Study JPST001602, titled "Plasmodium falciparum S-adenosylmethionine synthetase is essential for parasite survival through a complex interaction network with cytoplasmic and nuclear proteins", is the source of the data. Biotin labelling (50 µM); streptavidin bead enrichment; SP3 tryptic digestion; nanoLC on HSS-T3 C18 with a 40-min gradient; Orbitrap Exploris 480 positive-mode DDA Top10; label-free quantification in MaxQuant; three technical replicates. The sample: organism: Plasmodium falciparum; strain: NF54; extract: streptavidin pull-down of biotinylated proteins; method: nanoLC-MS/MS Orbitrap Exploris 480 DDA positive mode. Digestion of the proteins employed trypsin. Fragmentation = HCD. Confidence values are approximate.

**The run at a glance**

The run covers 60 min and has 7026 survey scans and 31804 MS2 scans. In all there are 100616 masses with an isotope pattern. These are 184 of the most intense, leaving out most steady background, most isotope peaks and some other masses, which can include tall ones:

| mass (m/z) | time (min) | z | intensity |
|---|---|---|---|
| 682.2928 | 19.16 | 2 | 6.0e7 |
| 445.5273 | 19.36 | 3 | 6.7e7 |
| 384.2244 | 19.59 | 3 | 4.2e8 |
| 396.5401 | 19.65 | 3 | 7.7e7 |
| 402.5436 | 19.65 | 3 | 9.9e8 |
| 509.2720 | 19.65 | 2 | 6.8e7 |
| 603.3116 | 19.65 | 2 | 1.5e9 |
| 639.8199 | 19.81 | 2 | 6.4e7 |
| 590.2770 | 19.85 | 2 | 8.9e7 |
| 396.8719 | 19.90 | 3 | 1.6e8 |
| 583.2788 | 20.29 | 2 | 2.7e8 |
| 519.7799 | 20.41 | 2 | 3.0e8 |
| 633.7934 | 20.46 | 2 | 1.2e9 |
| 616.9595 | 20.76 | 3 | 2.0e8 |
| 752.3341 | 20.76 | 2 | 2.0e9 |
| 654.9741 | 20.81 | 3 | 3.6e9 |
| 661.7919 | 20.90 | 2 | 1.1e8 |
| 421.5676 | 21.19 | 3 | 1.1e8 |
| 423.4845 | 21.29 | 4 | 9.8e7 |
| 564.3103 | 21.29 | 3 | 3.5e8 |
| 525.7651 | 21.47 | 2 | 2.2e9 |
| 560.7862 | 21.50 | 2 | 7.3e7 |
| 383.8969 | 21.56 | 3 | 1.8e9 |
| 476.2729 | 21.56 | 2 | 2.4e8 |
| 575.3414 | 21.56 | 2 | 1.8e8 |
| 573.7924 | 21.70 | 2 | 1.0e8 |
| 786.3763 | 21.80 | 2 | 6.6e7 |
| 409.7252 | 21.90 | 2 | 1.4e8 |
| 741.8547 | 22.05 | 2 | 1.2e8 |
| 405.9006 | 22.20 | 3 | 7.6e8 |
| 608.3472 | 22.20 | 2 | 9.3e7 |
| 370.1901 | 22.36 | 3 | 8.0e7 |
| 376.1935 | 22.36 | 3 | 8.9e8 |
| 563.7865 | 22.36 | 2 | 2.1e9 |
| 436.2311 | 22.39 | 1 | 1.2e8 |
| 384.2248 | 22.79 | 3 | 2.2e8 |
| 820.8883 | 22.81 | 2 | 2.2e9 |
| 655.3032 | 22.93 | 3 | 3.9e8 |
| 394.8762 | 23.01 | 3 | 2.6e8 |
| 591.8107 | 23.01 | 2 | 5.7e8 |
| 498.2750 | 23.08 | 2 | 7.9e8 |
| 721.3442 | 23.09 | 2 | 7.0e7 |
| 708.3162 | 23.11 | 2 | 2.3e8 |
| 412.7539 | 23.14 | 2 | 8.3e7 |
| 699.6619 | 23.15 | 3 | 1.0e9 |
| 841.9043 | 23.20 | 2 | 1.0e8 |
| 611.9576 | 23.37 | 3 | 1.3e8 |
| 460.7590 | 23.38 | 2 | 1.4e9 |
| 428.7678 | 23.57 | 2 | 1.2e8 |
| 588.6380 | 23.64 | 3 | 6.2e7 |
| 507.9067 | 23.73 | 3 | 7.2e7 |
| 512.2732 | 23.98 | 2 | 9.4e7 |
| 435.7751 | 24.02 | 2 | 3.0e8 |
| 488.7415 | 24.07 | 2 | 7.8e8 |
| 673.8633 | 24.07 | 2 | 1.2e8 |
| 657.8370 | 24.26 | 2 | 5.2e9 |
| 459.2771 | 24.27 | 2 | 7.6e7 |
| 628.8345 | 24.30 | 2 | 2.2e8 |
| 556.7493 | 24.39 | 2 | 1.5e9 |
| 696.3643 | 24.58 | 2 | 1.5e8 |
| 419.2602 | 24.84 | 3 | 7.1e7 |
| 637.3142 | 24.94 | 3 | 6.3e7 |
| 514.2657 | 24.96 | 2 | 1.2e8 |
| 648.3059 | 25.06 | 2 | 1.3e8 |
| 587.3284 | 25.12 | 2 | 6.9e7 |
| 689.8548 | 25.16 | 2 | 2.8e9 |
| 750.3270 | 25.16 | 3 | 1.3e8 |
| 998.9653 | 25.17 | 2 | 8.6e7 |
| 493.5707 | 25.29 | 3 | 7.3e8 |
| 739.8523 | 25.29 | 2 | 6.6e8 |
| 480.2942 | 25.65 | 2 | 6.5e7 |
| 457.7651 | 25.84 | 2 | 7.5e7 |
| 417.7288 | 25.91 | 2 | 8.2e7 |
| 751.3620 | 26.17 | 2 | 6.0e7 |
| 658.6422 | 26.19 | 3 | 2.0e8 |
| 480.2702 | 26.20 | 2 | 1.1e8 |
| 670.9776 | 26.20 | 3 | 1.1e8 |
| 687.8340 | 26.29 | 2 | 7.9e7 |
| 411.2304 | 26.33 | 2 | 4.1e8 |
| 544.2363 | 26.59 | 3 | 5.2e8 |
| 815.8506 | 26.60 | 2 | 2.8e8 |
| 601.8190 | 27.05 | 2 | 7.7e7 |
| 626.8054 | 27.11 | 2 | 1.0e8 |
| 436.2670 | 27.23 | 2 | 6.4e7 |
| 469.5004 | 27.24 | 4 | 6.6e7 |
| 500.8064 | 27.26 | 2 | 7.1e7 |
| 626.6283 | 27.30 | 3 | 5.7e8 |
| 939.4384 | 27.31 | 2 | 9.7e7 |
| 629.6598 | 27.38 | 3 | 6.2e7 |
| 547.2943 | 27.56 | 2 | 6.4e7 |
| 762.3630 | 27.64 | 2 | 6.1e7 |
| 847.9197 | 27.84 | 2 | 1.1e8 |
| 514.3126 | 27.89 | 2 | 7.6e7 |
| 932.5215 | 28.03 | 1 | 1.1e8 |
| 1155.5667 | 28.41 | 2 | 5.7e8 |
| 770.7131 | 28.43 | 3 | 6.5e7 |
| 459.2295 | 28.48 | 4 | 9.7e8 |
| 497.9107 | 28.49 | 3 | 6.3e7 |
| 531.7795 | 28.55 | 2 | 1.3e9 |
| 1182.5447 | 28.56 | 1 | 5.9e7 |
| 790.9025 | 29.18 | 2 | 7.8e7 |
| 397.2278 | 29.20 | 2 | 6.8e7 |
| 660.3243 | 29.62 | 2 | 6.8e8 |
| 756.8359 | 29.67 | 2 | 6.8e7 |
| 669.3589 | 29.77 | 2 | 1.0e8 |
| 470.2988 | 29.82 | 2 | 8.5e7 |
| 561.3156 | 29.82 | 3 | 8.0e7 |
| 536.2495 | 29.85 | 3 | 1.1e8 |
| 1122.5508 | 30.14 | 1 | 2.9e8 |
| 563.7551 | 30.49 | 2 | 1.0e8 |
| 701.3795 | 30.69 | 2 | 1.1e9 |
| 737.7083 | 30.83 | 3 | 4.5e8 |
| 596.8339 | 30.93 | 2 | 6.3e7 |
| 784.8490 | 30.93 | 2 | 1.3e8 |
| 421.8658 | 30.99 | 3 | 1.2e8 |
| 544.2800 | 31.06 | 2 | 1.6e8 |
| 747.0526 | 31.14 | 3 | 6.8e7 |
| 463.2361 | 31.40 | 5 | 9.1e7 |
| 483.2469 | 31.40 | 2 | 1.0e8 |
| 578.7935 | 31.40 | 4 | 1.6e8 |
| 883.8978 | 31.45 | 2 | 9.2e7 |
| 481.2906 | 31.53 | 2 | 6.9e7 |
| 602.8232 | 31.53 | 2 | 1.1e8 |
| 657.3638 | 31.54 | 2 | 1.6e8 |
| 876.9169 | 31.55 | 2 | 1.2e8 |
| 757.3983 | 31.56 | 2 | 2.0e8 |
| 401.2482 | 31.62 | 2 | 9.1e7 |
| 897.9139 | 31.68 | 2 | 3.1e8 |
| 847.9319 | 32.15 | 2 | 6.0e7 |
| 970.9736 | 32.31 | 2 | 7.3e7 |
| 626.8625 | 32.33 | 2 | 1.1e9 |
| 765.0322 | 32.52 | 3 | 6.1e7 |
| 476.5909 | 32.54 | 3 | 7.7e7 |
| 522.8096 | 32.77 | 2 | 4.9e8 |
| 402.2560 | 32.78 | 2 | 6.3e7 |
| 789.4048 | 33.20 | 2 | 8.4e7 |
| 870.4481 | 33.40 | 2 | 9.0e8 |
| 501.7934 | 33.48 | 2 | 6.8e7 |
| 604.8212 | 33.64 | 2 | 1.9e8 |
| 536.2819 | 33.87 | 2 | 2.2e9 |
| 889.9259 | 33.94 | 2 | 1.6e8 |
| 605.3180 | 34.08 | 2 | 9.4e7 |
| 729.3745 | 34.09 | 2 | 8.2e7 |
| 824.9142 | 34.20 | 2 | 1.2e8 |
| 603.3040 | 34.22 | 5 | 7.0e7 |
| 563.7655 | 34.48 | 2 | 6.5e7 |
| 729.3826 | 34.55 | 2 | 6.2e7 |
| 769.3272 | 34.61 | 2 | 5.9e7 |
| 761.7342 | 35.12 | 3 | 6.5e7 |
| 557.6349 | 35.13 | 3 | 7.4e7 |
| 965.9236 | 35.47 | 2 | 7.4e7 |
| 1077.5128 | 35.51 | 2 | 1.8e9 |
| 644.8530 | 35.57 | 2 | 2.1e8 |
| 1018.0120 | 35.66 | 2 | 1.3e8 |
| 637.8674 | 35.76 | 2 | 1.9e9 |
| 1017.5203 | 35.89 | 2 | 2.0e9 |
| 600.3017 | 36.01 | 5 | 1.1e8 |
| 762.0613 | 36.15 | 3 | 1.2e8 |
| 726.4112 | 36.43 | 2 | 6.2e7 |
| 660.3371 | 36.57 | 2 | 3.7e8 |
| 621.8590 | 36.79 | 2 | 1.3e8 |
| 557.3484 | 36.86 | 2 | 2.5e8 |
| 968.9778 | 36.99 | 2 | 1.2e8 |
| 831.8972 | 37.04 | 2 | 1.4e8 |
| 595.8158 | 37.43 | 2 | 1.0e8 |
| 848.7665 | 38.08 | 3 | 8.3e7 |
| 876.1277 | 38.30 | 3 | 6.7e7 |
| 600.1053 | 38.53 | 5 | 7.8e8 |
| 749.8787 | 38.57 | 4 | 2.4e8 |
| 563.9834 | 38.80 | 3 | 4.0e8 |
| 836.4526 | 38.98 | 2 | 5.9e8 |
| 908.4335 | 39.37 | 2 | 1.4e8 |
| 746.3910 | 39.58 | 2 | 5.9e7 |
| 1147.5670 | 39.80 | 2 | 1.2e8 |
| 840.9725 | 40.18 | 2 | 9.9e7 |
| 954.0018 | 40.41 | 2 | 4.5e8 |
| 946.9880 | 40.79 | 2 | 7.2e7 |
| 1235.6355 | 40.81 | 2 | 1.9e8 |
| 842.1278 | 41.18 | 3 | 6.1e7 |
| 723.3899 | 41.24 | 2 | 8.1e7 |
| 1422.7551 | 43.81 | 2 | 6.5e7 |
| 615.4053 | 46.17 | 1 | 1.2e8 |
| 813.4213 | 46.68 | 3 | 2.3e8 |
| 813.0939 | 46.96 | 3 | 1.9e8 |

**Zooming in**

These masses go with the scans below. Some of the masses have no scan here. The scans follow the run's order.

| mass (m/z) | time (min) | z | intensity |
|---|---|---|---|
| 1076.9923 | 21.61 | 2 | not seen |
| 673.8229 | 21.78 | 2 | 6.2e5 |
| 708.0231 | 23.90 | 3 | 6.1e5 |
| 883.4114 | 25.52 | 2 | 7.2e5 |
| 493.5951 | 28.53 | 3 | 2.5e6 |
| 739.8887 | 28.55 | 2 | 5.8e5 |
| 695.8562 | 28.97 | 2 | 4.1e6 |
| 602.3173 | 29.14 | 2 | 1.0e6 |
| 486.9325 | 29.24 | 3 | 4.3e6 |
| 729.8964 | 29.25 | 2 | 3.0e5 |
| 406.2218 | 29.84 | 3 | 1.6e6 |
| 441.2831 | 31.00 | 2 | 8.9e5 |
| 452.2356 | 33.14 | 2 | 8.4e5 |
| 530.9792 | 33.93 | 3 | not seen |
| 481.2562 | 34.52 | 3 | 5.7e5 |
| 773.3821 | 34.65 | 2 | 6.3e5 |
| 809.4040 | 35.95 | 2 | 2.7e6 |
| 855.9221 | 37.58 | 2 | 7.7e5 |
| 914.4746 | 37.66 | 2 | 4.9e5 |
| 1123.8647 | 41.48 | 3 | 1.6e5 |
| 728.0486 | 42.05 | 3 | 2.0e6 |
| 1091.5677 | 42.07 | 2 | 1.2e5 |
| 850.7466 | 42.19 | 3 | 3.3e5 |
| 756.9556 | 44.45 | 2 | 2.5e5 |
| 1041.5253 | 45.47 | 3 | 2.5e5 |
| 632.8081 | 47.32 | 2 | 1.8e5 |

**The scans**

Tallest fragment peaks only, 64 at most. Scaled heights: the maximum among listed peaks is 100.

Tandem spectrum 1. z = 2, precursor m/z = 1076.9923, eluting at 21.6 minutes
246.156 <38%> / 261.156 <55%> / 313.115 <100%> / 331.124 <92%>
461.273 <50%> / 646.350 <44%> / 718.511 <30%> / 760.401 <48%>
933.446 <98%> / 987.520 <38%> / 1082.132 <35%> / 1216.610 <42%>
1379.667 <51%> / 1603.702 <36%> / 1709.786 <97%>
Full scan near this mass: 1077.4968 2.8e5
Proposed sequence: ESNISNEYDNNINNASINK, probability 99%
Fragment matches: [(261.156, "y2"), (313.115, "b3-H2O"), (331.124, "b3"), (461.273, "y4"), (646.350, "y6"), (760.401, "y7"), (987.520, "y9"), (1216.610, "y11"), (1379.667, "y12"), (1709.786, "y15")]

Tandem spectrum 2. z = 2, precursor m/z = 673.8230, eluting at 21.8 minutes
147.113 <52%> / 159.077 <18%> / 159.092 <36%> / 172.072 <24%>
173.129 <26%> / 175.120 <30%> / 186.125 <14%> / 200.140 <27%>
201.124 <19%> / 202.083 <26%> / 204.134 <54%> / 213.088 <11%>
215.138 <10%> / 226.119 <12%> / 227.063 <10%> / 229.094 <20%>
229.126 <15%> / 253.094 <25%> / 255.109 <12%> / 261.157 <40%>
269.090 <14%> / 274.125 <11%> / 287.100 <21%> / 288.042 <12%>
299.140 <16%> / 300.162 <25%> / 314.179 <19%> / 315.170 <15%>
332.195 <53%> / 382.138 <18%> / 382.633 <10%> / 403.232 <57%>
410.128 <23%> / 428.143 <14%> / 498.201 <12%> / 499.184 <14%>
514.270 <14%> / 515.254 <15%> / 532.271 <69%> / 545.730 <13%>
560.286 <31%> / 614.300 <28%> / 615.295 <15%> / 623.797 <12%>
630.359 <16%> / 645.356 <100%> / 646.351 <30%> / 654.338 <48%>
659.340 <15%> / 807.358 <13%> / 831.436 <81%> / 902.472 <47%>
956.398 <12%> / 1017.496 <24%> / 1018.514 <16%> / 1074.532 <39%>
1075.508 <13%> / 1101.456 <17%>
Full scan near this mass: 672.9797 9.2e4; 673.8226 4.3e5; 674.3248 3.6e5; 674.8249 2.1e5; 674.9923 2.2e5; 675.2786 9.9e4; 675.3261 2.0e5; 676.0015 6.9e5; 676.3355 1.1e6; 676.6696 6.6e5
Proposed sequence: ASNGDAWIEAQGK, probability 99%
Fragment matches: [(147.113, "y1"), (159.077, "b2"), (159.092, "Imm-W"), (172.072, "internal NG"), (186.125, "y2-H2O"), (202.083, "internal SN"), (204.134, "y2"), (255.109, "b3-H2O"), (287.100, "internal NGD"), (314.179, "y6-H2O(2+)"), (315.170, "y3-NH3"), (332.195, "y3"), (403.232, "y4"), (428.143, "b5-NH3"), (498.201, "b6-H2O"), (499.184, "b6-NH3"), (514.270, "y5-H2O"), (515.254, "y5-NH3"), (532.271, "y5"), (645.356, "y6"), (831.436, "y7"), (902.472, "y8"), (1017.496, "y9"), (1074.532, "y10")]

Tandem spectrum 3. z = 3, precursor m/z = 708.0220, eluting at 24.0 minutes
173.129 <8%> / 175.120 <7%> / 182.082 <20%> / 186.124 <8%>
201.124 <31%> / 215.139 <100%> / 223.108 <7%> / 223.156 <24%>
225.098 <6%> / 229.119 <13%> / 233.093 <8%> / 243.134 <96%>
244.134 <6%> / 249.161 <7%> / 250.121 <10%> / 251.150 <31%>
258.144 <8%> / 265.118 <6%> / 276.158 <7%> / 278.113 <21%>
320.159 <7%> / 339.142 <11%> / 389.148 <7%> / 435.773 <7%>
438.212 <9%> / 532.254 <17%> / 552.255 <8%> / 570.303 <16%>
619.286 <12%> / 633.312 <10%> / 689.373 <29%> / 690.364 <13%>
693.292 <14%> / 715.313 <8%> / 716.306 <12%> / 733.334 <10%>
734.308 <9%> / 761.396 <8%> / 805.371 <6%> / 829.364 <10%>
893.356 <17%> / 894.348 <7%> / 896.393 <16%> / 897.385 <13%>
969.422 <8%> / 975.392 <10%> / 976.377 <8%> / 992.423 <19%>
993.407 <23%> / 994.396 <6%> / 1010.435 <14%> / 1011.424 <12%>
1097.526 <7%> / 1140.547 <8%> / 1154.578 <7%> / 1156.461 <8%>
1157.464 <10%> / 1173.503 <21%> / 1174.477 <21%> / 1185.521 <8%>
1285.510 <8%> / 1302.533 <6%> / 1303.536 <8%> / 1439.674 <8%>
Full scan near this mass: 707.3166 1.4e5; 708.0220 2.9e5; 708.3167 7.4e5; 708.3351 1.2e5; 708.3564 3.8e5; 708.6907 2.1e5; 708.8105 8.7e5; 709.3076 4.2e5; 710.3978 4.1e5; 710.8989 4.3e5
Proposed sequence: HLGVYINNADTYKEEVEK, probability 90%
Fragment matches: [(223.156, "a2"), (251.150, "b2"), (258.144, "y2-H2O"), (276.158, "y2"), (570.303, "b5"), (633.312, "y5"), (761.396, "y6"), (1097.526, "b10"), (1140.547, "y9"), (1439.674, "y12")]

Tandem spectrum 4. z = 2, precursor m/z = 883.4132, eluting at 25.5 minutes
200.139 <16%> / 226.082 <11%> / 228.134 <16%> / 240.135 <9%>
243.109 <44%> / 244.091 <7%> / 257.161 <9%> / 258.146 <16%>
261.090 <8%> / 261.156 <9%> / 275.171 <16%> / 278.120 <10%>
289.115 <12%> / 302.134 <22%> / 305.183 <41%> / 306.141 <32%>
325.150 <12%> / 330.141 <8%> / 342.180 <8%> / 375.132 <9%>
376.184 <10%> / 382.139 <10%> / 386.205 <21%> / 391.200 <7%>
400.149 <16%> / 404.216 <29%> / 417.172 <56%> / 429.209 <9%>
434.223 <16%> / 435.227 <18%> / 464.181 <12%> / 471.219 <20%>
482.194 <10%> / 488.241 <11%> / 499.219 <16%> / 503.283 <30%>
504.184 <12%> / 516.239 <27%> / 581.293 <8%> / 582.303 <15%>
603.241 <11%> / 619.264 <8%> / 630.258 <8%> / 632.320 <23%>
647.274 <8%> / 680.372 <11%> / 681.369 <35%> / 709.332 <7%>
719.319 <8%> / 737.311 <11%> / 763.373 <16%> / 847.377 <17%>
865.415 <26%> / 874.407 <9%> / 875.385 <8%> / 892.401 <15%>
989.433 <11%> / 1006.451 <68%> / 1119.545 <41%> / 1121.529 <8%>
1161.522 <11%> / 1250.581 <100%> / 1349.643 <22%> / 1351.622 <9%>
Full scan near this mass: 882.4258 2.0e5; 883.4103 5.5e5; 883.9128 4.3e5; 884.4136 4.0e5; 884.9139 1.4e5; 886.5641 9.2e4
Proposed sequence: SSNQVMINEMEVEQK, probability 99%
Fragment matches: [(200.139, "internal QV-CO"), (226.082, "internal NE-H2O"), (228.134, "internal QV"), (243.109, "internal NQ"), (244.091, "internal NE"), (257.161, "y2-H2O"), (258.146, "y2-NH3"), (261.090, "internal EM"), (275.171, "y2"), (289.115, "b3"), (330.141, "internal SNQ"), (342.180, "internal NQV"), (375.132, "internal NEM"), (386.205, "y3-H2O"), (400.149, "b4-NH3"), (404.216, "y3"), (417.172, "b4"), (429.209, "internal SNQV"), (499.219, "b5-NH3"), (503.283, "y4"), (516.239, "b5"), (630.258, "b6-NH3"), (632.320, "y5"), (647.274, "b6"), (763.373, "y6"), (874.407, "b8"), (875.385, "y7-NH3"), (892.401, "y7"), (989.433, "y8-NH3"), (1006.451, "y8"), (1119.545, "y9"), (1250.581, "y10"), (1349.643, "y11")]

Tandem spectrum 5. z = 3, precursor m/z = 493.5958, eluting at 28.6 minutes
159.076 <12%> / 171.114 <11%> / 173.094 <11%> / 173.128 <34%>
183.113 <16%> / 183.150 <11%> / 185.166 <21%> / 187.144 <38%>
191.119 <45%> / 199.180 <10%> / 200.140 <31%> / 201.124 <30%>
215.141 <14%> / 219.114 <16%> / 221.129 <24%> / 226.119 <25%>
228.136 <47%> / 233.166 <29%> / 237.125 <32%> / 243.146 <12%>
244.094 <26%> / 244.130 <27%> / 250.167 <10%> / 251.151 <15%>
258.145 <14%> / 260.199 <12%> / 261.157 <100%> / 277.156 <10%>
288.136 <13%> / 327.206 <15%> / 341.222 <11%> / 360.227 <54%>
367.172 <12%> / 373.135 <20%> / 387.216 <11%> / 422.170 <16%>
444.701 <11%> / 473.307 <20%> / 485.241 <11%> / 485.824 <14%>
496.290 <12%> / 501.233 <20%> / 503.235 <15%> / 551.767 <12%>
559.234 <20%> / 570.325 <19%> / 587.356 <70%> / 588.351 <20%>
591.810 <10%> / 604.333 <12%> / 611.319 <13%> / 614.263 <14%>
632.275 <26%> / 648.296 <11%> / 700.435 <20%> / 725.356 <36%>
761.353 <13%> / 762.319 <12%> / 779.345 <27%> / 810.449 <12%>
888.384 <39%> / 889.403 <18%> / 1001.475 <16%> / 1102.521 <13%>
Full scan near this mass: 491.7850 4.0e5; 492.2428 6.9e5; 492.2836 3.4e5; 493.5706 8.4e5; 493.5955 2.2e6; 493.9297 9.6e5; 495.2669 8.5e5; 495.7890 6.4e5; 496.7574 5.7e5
Proposed sequence: MKNEEFLNLVNK, probability 99%
Fragment matches: [(243.146, "y2-H2O"), (244.130, "y2-NH3"), (261.157, "y2"), (327.206, "internal NLV"), (341.222, "internal LNL"), (360.227, "y3"), (373.135, "internal NEE"), (473.307, "y4"), (501.233, "internal KNEE"), (503.235, "b4"), (551.767, "b9-NH3(2+)"), (570.325, "y5-NH3"), (587.356, "y5"), (614.263, "b5-H2O"), (632.275, "b5"), (700.435, "y6"), (762.319, "b6-NH3"), (779.345, "b6"), (1102.521, "b9-NH3")]

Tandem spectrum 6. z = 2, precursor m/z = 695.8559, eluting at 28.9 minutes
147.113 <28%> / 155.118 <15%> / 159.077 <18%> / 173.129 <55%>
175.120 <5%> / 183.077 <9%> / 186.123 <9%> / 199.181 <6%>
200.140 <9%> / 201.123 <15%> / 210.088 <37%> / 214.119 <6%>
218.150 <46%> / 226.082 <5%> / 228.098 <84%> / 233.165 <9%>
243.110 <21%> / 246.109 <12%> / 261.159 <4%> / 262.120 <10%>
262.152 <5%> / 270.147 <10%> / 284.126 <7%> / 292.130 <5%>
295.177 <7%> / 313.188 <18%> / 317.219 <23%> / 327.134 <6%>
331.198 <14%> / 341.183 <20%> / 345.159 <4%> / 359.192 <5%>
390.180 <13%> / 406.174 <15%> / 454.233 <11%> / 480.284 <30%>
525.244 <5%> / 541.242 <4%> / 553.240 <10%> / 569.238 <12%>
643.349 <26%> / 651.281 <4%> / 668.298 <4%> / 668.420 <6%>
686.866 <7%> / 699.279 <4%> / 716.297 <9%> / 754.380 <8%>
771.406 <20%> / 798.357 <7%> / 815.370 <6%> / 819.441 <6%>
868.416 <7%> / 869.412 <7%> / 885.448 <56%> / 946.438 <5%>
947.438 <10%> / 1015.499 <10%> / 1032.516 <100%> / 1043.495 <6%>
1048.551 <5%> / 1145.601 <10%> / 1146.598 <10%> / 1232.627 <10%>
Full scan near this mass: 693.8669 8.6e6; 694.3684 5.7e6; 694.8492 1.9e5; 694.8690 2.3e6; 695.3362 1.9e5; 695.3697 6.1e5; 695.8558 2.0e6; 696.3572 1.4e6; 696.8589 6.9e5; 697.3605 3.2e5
Proposed sequence: ASSIFNQYYVAK, probability 99%
Fragment matches: [(147.113, "y1"), (159.077, "b2"), (200.140, "y2-H2O"), (201.123, "y2-NH3"), (218.150, "y2"), (228.098, "b3-H2O"), (233.165, "internal IF-CO"), (243.110, "internal NQ"), (246.109, "b3"), (261.159, "internal IF"), (262.120, "internal FN"), (292.130, "internal QY"), (317.219, "y3"), (327.134, "internal YY"), (331.198, "a4"), (341.183, "b4-H2O"), (359.192, "b4"), (390.180, "internal FNQ"), (406.174, "internal NQY"), (480.284, "y4"), (553.240, "internal FNQY"), (569.238, "internal NQYY"), (643.349, "y5"), (754.380, "y6-NH3"), (771.406, "y6"), (868.416, "y7-NH3"), (869.412, "y7-NH3 isotope"), (885.448, "y7"), (1015.499, "y8-NH3"), (1032.516, "y8"), (1145.601, "y9"), (1146.598, "y9 isotope"), (1232.627, "y10")]

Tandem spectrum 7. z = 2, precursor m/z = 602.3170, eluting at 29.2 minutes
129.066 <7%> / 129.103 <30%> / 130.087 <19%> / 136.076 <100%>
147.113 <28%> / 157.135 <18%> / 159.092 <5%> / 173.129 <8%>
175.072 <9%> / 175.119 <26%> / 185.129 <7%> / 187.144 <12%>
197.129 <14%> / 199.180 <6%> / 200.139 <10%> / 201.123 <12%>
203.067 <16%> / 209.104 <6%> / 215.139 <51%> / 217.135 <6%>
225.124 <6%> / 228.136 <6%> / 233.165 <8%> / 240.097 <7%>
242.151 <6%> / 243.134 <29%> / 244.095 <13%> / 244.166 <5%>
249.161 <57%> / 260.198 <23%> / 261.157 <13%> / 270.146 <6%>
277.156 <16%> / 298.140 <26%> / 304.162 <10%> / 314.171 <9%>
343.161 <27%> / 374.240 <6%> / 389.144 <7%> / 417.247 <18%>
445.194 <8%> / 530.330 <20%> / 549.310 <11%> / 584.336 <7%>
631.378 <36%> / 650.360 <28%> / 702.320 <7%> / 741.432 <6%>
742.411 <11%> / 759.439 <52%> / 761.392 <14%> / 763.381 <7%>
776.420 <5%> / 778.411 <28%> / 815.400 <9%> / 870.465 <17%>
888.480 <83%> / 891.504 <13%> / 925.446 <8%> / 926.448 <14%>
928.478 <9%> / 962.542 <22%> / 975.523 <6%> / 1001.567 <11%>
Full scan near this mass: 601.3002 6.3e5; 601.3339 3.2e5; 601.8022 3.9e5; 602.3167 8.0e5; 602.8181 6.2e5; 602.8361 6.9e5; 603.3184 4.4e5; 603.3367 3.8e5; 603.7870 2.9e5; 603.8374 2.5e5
Proposed sequence: DSIEQTILER, probability 99%
Fragment matches: [(175.072, "a2"), (175.119, "y1"), (203.067, "b2"), (298.140, "b3-H2O"), (304.162, "y2"), (417.247, "y3"), (445.194, "b4"), (530.330, "y4"), (631.378, "y5"), (741.432, "y6-H2O"), (742.411, "y6-NH3"), (759.439, "y6"), (870.465, "y7-H2O"), (888.480, "y7"), (1001.567, "y8")]
Probably co-isolated: ELALQTSAMIK [z=2] - y1 147.113, b2 243.134, y2 260.198, b3 314.171, y5 549.310, y6 650.360, y7 778.411, y8 891.504, y9 962.542

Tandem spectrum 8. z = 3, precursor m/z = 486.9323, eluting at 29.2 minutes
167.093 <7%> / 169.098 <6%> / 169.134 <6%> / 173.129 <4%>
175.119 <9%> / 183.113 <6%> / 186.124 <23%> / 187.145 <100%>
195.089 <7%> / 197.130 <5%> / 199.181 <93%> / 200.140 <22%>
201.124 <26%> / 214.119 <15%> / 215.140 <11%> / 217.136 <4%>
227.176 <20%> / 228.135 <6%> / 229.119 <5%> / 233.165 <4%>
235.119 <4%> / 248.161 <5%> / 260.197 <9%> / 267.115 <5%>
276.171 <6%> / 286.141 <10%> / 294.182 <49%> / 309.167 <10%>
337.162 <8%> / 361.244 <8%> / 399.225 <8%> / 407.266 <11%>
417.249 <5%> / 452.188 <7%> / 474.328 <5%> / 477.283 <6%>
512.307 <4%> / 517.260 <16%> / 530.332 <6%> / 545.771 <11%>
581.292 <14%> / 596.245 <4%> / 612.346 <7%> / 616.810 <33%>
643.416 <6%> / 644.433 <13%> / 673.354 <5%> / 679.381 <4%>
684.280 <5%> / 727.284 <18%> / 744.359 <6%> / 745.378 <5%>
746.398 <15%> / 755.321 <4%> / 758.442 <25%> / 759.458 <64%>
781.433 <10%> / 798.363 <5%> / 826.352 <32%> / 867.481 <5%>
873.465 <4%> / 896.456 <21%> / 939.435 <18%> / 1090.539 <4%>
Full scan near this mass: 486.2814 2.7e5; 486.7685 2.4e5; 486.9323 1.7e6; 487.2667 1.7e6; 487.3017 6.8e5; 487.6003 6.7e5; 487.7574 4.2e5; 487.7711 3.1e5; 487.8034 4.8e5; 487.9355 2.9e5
Proposed sequence: LIAAGHDSGMVIFK, probability 99%
Fragment matches: [(199.181, "a2"), (227.176, "b2"), (276.171, "y2-H2O"), (294.182, "y2"), (337.162, "internal AAGH"), (407.266, "y3"), (517.260, "y9(2+)"), (545.771, "y10(2+)"), (581.292, "y11(2+)"), (616.810, "y12(2+)"), (673.354, "y13(2+)"), (781.433, "y7"), (896.456, "y8"), (1090.539, "y10")]

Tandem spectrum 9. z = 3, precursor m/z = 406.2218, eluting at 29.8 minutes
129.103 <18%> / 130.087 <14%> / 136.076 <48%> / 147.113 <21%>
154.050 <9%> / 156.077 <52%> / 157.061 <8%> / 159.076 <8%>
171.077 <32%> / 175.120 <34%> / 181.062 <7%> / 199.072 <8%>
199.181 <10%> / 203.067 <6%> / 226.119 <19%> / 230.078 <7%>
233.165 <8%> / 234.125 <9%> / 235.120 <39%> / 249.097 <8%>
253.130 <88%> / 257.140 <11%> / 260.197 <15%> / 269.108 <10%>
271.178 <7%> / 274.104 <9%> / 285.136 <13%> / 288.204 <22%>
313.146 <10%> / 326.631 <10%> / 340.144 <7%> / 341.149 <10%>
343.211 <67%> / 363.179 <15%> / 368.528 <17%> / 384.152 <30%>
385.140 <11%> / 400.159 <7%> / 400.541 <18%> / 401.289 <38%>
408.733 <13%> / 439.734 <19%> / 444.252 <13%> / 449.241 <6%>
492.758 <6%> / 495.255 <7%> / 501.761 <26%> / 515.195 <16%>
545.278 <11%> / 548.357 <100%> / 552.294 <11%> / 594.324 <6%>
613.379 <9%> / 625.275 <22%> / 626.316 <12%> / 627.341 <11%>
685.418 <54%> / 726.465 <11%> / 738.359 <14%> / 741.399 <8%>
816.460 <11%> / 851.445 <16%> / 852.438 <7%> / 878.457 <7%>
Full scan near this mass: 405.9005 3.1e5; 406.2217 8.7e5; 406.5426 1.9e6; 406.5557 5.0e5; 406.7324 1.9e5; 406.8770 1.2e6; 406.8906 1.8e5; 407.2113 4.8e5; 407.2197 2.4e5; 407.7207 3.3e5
Proposed sequence: IPQHFDILPH, probability 99%
Fragment matches: [(156.077, "y1"), (235.120, "y2-H2O"), (253.130, "y2"), (363.179, "internal PQH"), (368.528, "y9(3+)"), (400.541, "parent-NH3(3+)"), (439.734, "y7(2+)"), (495.255, "y8-NH3(2+)"), (552.294, "y9(2+)"), (594.324, "y5"), (625.275, "internal PQHFD"), (738.359, "b6"), (741.399, "y6"), (851.445, "b7"), (878.457, "y7")]

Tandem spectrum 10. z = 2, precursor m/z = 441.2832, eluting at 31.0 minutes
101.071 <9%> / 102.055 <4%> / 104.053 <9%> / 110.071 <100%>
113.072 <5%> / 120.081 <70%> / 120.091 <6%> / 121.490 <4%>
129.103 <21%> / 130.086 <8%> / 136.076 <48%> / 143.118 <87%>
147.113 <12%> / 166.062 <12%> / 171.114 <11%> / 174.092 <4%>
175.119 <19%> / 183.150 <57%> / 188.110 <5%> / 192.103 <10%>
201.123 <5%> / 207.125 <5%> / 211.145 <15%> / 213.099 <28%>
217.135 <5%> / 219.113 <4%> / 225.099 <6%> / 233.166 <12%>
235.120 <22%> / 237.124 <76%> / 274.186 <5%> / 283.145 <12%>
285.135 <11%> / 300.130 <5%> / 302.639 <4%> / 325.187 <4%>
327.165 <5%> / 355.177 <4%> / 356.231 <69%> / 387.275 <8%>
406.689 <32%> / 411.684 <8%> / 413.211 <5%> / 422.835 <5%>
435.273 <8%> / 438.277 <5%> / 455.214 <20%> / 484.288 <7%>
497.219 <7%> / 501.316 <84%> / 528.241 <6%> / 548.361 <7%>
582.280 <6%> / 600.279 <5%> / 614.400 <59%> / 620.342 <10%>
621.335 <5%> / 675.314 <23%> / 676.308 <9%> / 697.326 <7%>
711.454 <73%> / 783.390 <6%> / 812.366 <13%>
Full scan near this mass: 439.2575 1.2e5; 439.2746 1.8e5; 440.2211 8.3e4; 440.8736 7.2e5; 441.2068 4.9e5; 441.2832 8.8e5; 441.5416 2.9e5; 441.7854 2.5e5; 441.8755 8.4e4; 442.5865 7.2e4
Proposed sequence: GIPLNLVR, probability 99%
Fragment matches: [(143.118, "a2"), (171.114, "b2"), (175.119, "y1"), (274.186, "y2"), (325.187, "internal PLN"), (356.231, "y6(2+)"), (387.275, "y3"), (484.288, "y4-NH3"), (501.316, "y4"), (614.400, "y5"), (711.454, "y6")]

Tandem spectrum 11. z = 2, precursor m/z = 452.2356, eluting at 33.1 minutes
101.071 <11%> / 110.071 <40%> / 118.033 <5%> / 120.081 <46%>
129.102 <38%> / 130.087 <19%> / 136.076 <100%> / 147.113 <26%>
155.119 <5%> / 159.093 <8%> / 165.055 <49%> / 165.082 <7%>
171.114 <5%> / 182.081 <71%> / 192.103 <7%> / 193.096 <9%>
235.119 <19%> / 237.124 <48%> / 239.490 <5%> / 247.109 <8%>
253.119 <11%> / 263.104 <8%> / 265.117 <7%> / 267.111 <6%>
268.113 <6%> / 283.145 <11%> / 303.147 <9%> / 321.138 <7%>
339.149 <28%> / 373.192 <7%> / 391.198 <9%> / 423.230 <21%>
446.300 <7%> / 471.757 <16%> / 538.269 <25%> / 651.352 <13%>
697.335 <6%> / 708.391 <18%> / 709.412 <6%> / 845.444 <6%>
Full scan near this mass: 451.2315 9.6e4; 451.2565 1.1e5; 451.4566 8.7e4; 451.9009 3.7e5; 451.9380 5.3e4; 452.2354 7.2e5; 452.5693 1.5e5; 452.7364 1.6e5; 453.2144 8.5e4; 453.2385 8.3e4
Proposed sequence: KFDFIAY, probability 95%
Fragment matches: [(120.081, "Imm-F"), (136.076, "Imm-Y"), (182.081, "y1"), (253.119, "y2"), (373.192, "b3-H2O"), (391.198, "b3"), (538.269, "b4"), (651.352, "b5")]

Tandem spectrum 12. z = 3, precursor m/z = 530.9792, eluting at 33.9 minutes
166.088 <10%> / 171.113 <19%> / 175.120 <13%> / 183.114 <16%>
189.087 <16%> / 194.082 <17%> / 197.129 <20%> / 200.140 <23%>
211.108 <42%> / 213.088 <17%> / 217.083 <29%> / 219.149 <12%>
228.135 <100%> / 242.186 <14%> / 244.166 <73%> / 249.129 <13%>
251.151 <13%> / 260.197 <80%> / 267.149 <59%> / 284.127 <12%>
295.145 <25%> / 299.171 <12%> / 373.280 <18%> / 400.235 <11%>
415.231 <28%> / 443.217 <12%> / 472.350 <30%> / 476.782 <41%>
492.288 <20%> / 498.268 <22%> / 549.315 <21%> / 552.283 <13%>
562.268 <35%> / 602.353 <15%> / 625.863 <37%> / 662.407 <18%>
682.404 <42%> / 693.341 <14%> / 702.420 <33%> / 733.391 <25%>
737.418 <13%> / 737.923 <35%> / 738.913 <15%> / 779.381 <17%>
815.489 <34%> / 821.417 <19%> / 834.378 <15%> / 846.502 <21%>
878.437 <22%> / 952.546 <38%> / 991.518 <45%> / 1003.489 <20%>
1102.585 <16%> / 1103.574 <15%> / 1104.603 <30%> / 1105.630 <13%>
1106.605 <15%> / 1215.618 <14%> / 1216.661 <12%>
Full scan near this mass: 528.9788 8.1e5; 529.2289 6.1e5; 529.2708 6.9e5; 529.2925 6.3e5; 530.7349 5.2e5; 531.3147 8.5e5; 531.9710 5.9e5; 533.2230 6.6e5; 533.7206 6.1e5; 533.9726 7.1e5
Proposed sequence: VQLGIQHIDDVILK, probability 99%
Fragment matches: [(200.140, "a2"), (211.108, "b2-NH3"), (228.135, "b2"), (242.186, "y2-H2O"), (260.197, "y2"), (299.171, "internal QLG"), (373.280, "y3"), (443.217, "internal IDDV"), (472.350, "y4"), (476.782, "y8(2+)"), (625.863, "y11(2+)"), (682.404, "y12(2+)"), (737.923, "y13-NH3(2+)"), (815.489, "y7"), (952.546, "y8")]

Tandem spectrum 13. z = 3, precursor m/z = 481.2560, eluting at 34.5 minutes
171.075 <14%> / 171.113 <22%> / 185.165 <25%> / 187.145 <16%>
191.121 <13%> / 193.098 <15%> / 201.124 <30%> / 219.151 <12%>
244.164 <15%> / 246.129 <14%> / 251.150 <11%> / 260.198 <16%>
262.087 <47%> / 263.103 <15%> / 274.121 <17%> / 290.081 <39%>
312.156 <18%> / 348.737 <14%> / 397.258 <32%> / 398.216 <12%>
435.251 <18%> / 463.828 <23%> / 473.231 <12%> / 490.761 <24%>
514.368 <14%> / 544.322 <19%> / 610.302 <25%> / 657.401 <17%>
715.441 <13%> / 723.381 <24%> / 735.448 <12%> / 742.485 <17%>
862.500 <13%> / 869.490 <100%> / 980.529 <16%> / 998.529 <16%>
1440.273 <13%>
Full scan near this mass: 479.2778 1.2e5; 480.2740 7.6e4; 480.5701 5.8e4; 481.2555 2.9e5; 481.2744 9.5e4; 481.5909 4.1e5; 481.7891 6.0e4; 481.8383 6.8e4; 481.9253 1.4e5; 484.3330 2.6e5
Proposed sequence: GLIC(+57.02)EPDLFHIK, probability 99%
Fragment matches: [(171.113, "b2"), (260.198, "y2"), (397.258, "y3"), (435.251, "y7(2+)"), (490.761, "y8-H2O(2+)"), (544.322, "y4"), (610.302, "internal PDLFH"), (657.401, "y5"), (723.381, "internal PDLFHI"), (869.490, "y7"), (980.529, "y8-H2O"), (998.529, "y8")]

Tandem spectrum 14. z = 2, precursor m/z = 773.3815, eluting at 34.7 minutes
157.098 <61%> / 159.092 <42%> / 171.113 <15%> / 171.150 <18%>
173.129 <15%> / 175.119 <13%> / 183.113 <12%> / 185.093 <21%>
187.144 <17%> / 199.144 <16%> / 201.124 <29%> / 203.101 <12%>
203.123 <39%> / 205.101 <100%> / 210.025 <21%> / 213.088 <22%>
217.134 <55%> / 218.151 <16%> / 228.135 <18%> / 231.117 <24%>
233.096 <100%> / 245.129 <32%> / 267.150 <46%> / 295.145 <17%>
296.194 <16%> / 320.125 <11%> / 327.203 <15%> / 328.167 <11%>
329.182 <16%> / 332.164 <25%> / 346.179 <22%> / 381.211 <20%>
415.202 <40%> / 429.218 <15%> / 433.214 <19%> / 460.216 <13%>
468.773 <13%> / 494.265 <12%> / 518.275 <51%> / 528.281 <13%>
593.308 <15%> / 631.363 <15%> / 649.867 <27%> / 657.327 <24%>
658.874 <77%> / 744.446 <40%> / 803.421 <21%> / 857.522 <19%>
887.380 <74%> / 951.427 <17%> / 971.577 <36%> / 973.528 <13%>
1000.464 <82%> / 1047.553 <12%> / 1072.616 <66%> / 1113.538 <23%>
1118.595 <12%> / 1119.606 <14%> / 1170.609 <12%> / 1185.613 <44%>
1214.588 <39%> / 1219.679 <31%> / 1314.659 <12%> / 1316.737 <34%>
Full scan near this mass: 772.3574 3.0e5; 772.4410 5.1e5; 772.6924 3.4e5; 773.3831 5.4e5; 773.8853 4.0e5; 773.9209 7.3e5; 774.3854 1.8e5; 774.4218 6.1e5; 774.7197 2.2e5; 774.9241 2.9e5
Proposed sequence: TMVTIIN(+0.98)DYFEAK, probability 95%
Fragment matches: [(201.124, "y2-NH3"), (205.101, "a2"), (218.151, "y2"), (233.096, "b2"), (329.182, "y3-H2O"), (332.164, "b3"), (415.202, "b4-H2O"), (433.214, "b4"), (494.265, "y4"), (528.281, "b5-H2O"), (657.327, "y5"), (887.380, "y7"), (1000.464, "y8"), (1113.538, "y9"), (1214.588, "y10")]

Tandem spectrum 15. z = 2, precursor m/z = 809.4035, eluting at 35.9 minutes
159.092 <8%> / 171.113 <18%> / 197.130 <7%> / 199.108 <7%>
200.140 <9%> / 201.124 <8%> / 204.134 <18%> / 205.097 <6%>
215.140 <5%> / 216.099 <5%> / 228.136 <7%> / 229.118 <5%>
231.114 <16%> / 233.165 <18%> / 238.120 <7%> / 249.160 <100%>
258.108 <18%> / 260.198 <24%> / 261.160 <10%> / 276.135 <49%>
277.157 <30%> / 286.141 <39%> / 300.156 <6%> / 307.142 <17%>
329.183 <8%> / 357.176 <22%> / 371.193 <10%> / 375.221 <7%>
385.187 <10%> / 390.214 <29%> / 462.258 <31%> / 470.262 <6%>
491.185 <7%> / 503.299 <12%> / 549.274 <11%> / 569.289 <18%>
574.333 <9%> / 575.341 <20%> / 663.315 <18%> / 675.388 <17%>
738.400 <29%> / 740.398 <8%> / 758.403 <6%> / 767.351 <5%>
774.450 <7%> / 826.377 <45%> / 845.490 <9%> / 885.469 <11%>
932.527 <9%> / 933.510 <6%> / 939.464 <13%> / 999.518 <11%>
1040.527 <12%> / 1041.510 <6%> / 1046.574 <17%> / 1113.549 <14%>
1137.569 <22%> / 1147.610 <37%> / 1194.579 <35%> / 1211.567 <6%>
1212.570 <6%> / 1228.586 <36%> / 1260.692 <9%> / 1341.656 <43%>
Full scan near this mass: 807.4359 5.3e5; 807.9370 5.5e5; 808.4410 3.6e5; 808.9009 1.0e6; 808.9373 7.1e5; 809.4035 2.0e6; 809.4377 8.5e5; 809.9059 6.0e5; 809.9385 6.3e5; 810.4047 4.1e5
Proposed sequence: YIFGPTIYNLEC(+57.02)K, probability 99%
Fragment matches: [(249.160, "a2"), (277.157, "b2"), (307.142, "y2"), (357.176, "internal NLE"), (549.274, "y4"), (569.289, "y9(2+)"), (663.315, "y5"), (826.377, "y6"), (939.464, "y7"), (1040.527, "y8"), (1137.569, "y9"), (1194.579, "y10"), (1341.656, "y11")]

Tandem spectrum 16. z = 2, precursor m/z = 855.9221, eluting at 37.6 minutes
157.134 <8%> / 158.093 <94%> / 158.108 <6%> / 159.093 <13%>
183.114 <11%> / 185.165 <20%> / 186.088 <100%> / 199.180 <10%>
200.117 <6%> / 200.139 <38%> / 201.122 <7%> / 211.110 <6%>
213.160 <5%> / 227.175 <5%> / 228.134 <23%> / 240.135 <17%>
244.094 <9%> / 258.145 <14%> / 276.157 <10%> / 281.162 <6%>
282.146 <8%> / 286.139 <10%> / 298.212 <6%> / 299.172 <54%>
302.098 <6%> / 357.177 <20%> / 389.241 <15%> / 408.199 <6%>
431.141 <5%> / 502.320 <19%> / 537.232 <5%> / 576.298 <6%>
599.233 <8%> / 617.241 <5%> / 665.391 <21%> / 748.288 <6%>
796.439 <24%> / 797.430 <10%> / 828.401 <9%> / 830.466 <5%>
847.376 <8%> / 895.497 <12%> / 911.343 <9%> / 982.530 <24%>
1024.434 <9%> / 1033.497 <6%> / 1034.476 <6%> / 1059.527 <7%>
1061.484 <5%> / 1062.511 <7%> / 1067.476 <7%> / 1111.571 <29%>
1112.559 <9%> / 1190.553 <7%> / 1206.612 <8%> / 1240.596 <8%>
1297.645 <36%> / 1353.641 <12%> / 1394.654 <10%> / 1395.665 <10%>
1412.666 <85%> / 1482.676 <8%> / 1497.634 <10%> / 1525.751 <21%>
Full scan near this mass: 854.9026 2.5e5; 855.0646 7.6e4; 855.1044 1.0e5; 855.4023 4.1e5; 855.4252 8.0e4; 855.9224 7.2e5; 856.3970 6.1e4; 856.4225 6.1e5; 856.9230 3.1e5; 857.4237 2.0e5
Proposed sequence: NAIDGEESVMYLLEK, probability 99%
Fragment matches: [(158.093, "a2"), (186.088, "b2"), (199.180, "internal LL-CO"), (227.175, "internal LL"), (258.145, "y2-H2O"), (276.157, "y2"), (281.162, "b3-H2O"), (282.146, "b3-NH3"), (286.139, "internal IDG"), (299.172, "b3"), (302.098, "internal DGE"), (357.177, "internal AIDG"), (389.241, "y3"), (408.199, "internal MYL"), (431.141, "internal DGEE"), (502.320, "y4"), (665.391, "y5"), (796.439, "y6"), (895.497, "y7"), (982.530, "y8"), (1111.571, "y9"), (1297.645, "y11"), (1394.654, "y12-H2O"), (1395.665, "y12-H2O isotope"), (1412.666, "y12"), (1525.751, "y13")]

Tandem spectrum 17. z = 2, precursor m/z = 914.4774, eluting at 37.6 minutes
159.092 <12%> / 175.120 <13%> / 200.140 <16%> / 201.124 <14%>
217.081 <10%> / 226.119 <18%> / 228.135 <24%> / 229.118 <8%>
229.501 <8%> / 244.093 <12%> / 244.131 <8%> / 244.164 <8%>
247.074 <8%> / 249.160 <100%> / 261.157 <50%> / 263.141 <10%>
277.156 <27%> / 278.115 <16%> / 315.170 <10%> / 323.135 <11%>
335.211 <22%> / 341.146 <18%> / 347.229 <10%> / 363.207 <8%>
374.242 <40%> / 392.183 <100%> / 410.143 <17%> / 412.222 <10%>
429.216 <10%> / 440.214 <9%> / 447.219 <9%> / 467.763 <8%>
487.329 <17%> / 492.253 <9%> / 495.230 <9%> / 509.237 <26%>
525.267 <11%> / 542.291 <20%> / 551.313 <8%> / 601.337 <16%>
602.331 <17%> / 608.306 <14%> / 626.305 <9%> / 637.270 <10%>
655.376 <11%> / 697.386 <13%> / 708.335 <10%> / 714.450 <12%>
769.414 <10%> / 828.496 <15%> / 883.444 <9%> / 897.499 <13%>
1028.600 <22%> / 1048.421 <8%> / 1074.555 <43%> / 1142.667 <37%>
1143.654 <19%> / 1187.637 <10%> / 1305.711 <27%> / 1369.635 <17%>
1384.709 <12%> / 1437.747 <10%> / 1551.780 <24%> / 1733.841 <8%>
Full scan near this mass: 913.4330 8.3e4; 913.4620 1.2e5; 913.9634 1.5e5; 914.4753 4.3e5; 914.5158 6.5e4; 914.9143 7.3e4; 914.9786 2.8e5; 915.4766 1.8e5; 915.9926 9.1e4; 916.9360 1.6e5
Proposed sequence: YIDMYNLSNINIINK, probability 90%
Fragment matches: [(200.140, "internal NL-CO"), (201.124, "internal LS"), (228.135, "internal NL"), (229.118, "internal ID"), (244.131, "y2-NH3"), (247.074, "internal DM"), (249.160, "a2"), (261.157, "y2"), (277.156, "b2"), (278.115, "internal YN"), (315.170, "internal NLS"), (374.242, "y3"), (392.183, "b3"), (487.329, "y4"), (714.450, "y6"), (828.496, "y7"), (897.499, "y8-H2O"), (1028.600, "y9"), (1142.667, "y10"), (1305.711, "y11"), (1551.780, "y13")]

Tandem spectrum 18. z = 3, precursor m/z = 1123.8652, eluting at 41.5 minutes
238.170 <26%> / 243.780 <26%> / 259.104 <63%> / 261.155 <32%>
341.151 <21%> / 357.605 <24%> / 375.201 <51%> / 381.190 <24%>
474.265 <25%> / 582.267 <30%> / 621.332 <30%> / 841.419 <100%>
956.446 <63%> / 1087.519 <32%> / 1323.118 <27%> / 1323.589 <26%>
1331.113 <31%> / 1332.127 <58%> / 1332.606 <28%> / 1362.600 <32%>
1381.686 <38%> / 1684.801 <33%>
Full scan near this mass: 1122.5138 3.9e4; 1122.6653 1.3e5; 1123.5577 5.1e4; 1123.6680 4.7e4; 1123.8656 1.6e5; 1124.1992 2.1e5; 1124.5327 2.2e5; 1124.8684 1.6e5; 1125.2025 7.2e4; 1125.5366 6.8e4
Proposed sequence: NSGFGFVSYDNVISAQHAIQFMN(+0.98)GYFVNNK, probability 90%
Fragment matches: [(259.104, "b3"), (261.155, "y2"), (375.201, "y3"), (474.265, "y4"), (621.332, "y5"), (841.419, "y7"), (956.446, "y8"), (1331.113, "y23(2+)"), (1362.600, "y11")]

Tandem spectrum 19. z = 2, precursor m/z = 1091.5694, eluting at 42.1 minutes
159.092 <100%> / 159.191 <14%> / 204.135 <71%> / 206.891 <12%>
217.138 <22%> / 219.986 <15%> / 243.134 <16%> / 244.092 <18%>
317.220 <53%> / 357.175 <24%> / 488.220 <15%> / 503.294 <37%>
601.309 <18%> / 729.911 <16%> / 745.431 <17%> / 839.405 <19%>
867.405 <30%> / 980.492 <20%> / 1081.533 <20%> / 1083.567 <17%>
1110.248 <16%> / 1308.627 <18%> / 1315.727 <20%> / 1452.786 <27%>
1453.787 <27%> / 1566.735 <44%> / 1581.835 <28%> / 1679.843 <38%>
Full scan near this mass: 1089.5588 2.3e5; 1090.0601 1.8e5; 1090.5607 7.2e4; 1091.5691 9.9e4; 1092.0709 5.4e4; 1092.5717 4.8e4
Proposed sequence: MIENIEHLTNLEELWLGK, probability 99%
Fragment matches: [(159.092, "Imm-W"), (204.135, "y2"), (217.138, "a2"), (243.134, "internal IE"), (244.092, "internal EN"), (317.220, "y3"), (488.220, "b4"), (503.294, "y4"), (601.309, "b5"), (745.431, "y6"), (867.405, "b7"), (980.492, "b8"), (1081.533, "b9"), (1315.727, "y11"), (1452.786, "y12"), (1453.787, "y12 isotope"), (1566.735, "b13"), (1581.835, "y13"), (1679.843, "b14")]

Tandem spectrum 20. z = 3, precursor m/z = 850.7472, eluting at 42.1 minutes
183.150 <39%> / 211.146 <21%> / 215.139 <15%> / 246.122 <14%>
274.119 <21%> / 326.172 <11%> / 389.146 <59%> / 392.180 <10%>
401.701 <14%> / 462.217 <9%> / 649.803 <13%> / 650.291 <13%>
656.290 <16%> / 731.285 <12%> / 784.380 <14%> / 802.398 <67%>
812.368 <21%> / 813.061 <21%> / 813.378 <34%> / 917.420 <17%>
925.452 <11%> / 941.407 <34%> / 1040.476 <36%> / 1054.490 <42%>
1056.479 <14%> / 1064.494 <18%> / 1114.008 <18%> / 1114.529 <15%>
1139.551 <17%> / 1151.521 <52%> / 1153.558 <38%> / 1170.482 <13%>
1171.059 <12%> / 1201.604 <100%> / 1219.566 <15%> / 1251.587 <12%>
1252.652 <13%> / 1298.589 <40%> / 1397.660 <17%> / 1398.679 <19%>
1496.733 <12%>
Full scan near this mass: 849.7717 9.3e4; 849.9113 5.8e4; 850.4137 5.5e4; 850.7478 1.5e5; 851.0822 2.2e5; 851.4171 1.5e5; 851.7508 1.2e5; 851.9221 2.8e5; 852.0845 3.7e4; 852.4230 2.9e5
Proposed sequence: IPLDDEELEVVFSFDPDKDAEK, probability 99%
Fragment matches: [(183.150, "a2"), (211.146, "b2"), (326.172, "internal PLD"), (401.701, "y7(2+)"), (462.217, "y4"), (649.803, "y11(2+)"), (656.290, "internal PDKDAE"), (784.380, "y7-H2O"), (802.398, "y7"), (812.368, "b7"), (813.378, "y14(2+)"), (917.420, "y8"), (925.452, "b8"), (1054.490, "b9"), (1056.479, "y18(2+)"), (1064.494, "y9"), (1114.008, "y19(2+)"), (1151.521, "y10"), (1153.558, "b10"), (1252.652, "b11"), (1298.589, "y11"), (1397.660, "y12"), (1496.733, "y13")]

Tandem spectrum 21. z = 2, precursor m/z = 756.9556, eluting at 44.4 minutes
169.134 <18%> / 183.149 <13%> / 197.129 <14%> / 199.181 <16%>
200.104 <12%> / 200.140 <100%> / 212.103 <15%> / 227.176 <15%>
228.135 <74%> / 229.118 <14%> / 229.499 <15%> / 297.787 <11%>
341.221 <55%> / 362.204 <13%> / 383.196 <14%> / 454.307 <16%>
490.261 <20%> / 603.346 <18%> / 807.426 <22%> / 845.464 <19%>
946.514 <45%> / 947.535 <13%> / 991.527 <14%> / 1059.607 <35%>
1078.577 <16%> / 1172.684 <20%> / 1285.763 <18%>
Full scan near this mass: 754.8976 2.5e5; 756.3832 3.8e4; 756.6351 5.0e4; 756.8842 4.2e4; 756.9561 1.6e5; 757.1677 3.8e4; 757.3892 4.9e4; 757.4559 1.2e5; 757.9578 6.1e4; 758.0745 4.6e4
Proposed sequence: NILLITELIQNTK, probability 99%
Fragment matches: [(199.181, "internal IL-CO"), (200.140, "a2"), (227.176, "internal IL"), (228.135, "b2"), (341.221, "b3"), (362.204, "y3"), (454.307, "b4"), (490.261, "y4"), (603.346, "y5"), (845.464, "y7"), (946.514, "y8"), (1059.607, "y9"), (1172.684, "y10"), (1285.763, "y11")]

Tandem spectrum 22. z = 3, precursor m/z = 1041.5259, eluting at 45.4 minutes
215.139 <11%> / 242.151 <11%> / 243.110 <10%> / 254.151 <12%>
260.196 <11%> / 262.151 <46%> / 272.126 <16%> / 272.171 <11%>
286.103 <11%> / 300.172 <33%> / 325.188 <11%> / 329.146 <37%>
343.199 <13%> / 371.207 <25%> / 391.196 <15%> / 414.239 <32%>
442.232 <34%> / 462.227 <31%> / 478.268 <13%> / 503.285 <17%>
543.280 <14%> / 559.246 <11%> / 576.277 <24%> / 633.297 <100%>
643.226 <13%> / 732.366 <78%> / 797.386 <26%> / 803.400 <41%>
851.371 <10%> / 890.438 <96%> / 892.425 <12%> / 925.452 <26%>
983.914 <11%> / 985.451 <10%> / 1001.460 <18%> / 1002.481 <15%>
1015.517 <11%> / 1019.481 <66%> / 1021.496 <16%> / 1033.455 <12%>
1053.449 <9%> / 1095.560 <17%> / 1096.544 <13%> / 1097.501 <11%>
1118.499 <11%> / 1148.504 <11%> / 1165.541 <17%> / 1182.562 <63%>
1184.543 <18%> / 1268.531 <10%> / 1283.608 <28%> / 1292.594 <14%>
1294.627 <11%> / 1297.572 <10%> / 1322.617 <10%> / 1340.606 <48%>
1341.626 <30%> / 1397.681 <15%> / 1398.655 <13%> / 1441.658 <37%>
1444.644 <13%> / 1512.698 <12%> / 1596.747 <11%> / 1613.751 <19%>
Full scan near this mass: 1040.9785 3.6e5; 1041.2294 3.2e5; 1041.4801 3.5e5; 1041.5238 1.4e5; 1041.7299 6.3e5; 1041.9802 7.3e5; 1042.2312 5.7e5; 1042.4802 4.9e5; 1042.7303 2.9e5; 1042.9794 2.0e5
Proposed sequence: IWAFGPETIGPNLLTDNTSGIQYMNEIK, probability 90%
Fragment matches: [(260.196, "y2"), (272.171, "a2"), (300.172, "b2"), (325.188, "internal PNL"), (371.207, "b3"), (503.285, "y4"), (797.386, "y6"), (925.452, "y7"), (1015.517, "b9"), (1021.496, "y8-NH3"), (1095.560, "y9"), (1165.541, "y10-NH3"), (1182.562, "y10"), (1283.608, "y11"), (1294.627, "y24-NH3(2+)"), (1397.681, "y12"), (1512.698, "y13"), (1596.747, "y14-NH3"), (1613.751, "y14")]

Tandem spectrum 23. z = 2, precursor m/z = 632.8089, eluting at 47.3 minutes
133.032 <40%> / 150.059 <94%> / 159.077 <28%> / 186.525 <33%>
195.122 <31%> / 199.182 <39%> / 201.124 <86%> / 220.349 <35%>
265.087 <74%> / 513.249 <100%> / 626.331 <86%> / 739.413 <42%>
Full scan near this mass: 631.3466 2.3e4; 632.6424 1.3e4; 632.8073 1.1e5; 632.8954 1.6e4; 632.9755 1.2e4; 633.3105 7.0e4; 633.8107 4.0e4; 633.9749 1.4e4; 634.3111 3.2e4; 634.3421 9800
Proposed sequence: DIFHLINFDM, probability 99%
Fragment matches: [(150.059, "y1"), (201.124, "a2"), (265.087, "y2"), (513.249, "b4"), (626.331, "b5"), (739.413, "b6")]

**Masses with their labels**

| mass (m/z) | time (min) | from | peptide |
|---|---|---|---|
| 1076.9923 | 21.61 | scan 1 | ESNISNEYDNNINNASINK |
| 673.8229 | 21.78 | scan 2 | ASNGDAWIEAQGK |
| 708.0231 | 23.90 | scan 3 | HLGVYINNADTYKEEVEK |
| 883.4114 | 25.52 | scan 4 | SSNQVMINEMEVEQK |
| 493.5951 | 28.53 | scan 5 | MKNEEFLNLVNK |
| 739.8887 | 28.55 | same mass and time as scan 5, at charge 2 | MKNEEFLNLVNK |
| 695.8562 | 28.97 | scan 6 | ASSIFNQYYVAK |
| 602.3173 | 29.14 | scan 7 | DSIEQTILER |
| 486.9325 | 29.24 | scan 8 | LIAAGHDSGMVIFK |
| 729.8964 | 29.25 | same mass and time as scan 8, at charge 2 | LIAAGHDSGMVIFK |
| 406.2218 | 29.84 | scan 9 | IPQHFDILPH |
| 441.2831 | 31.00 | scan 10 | GIPLNLVR |
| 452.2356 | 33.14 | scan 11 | KFDFIAY |
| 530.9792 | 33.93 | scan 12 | VQLGIQHIDDVILK |
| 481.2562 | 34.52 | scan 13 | GLIC(+57.02)EPDLFHIK |
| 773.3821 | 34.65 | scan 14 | TMVTIIN(+0.98)DYFEAK |
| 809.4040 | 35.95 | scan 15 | YIFGPTIYNLEC(+57.02)K |
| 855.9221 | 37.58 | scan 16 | NAIDGEESVMYLLEK |
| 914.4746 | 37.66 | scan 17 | YIDMYNLSNINIINK |
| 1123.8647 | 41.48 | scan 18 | NSGFGFVSYDNVISAQHAIQFMN(+0.98)GYFVNNK |
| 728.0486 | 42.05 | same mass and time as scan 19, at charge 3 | MIENIEHLTNLEELWLGK |
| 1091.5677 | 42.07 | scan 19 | MIENIEHLTNLEELWLGK |
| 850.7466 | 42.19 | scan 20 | IPLDDEELEVVFSFDPDKDAEK |
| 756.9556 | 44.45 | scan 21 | NILLITELIQNTK |
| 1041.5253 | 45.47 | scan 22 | IWAFGPETIGPNLLTDNTSGIQYMNEIK |
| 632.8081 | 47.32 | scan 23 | DIFHLINFDM |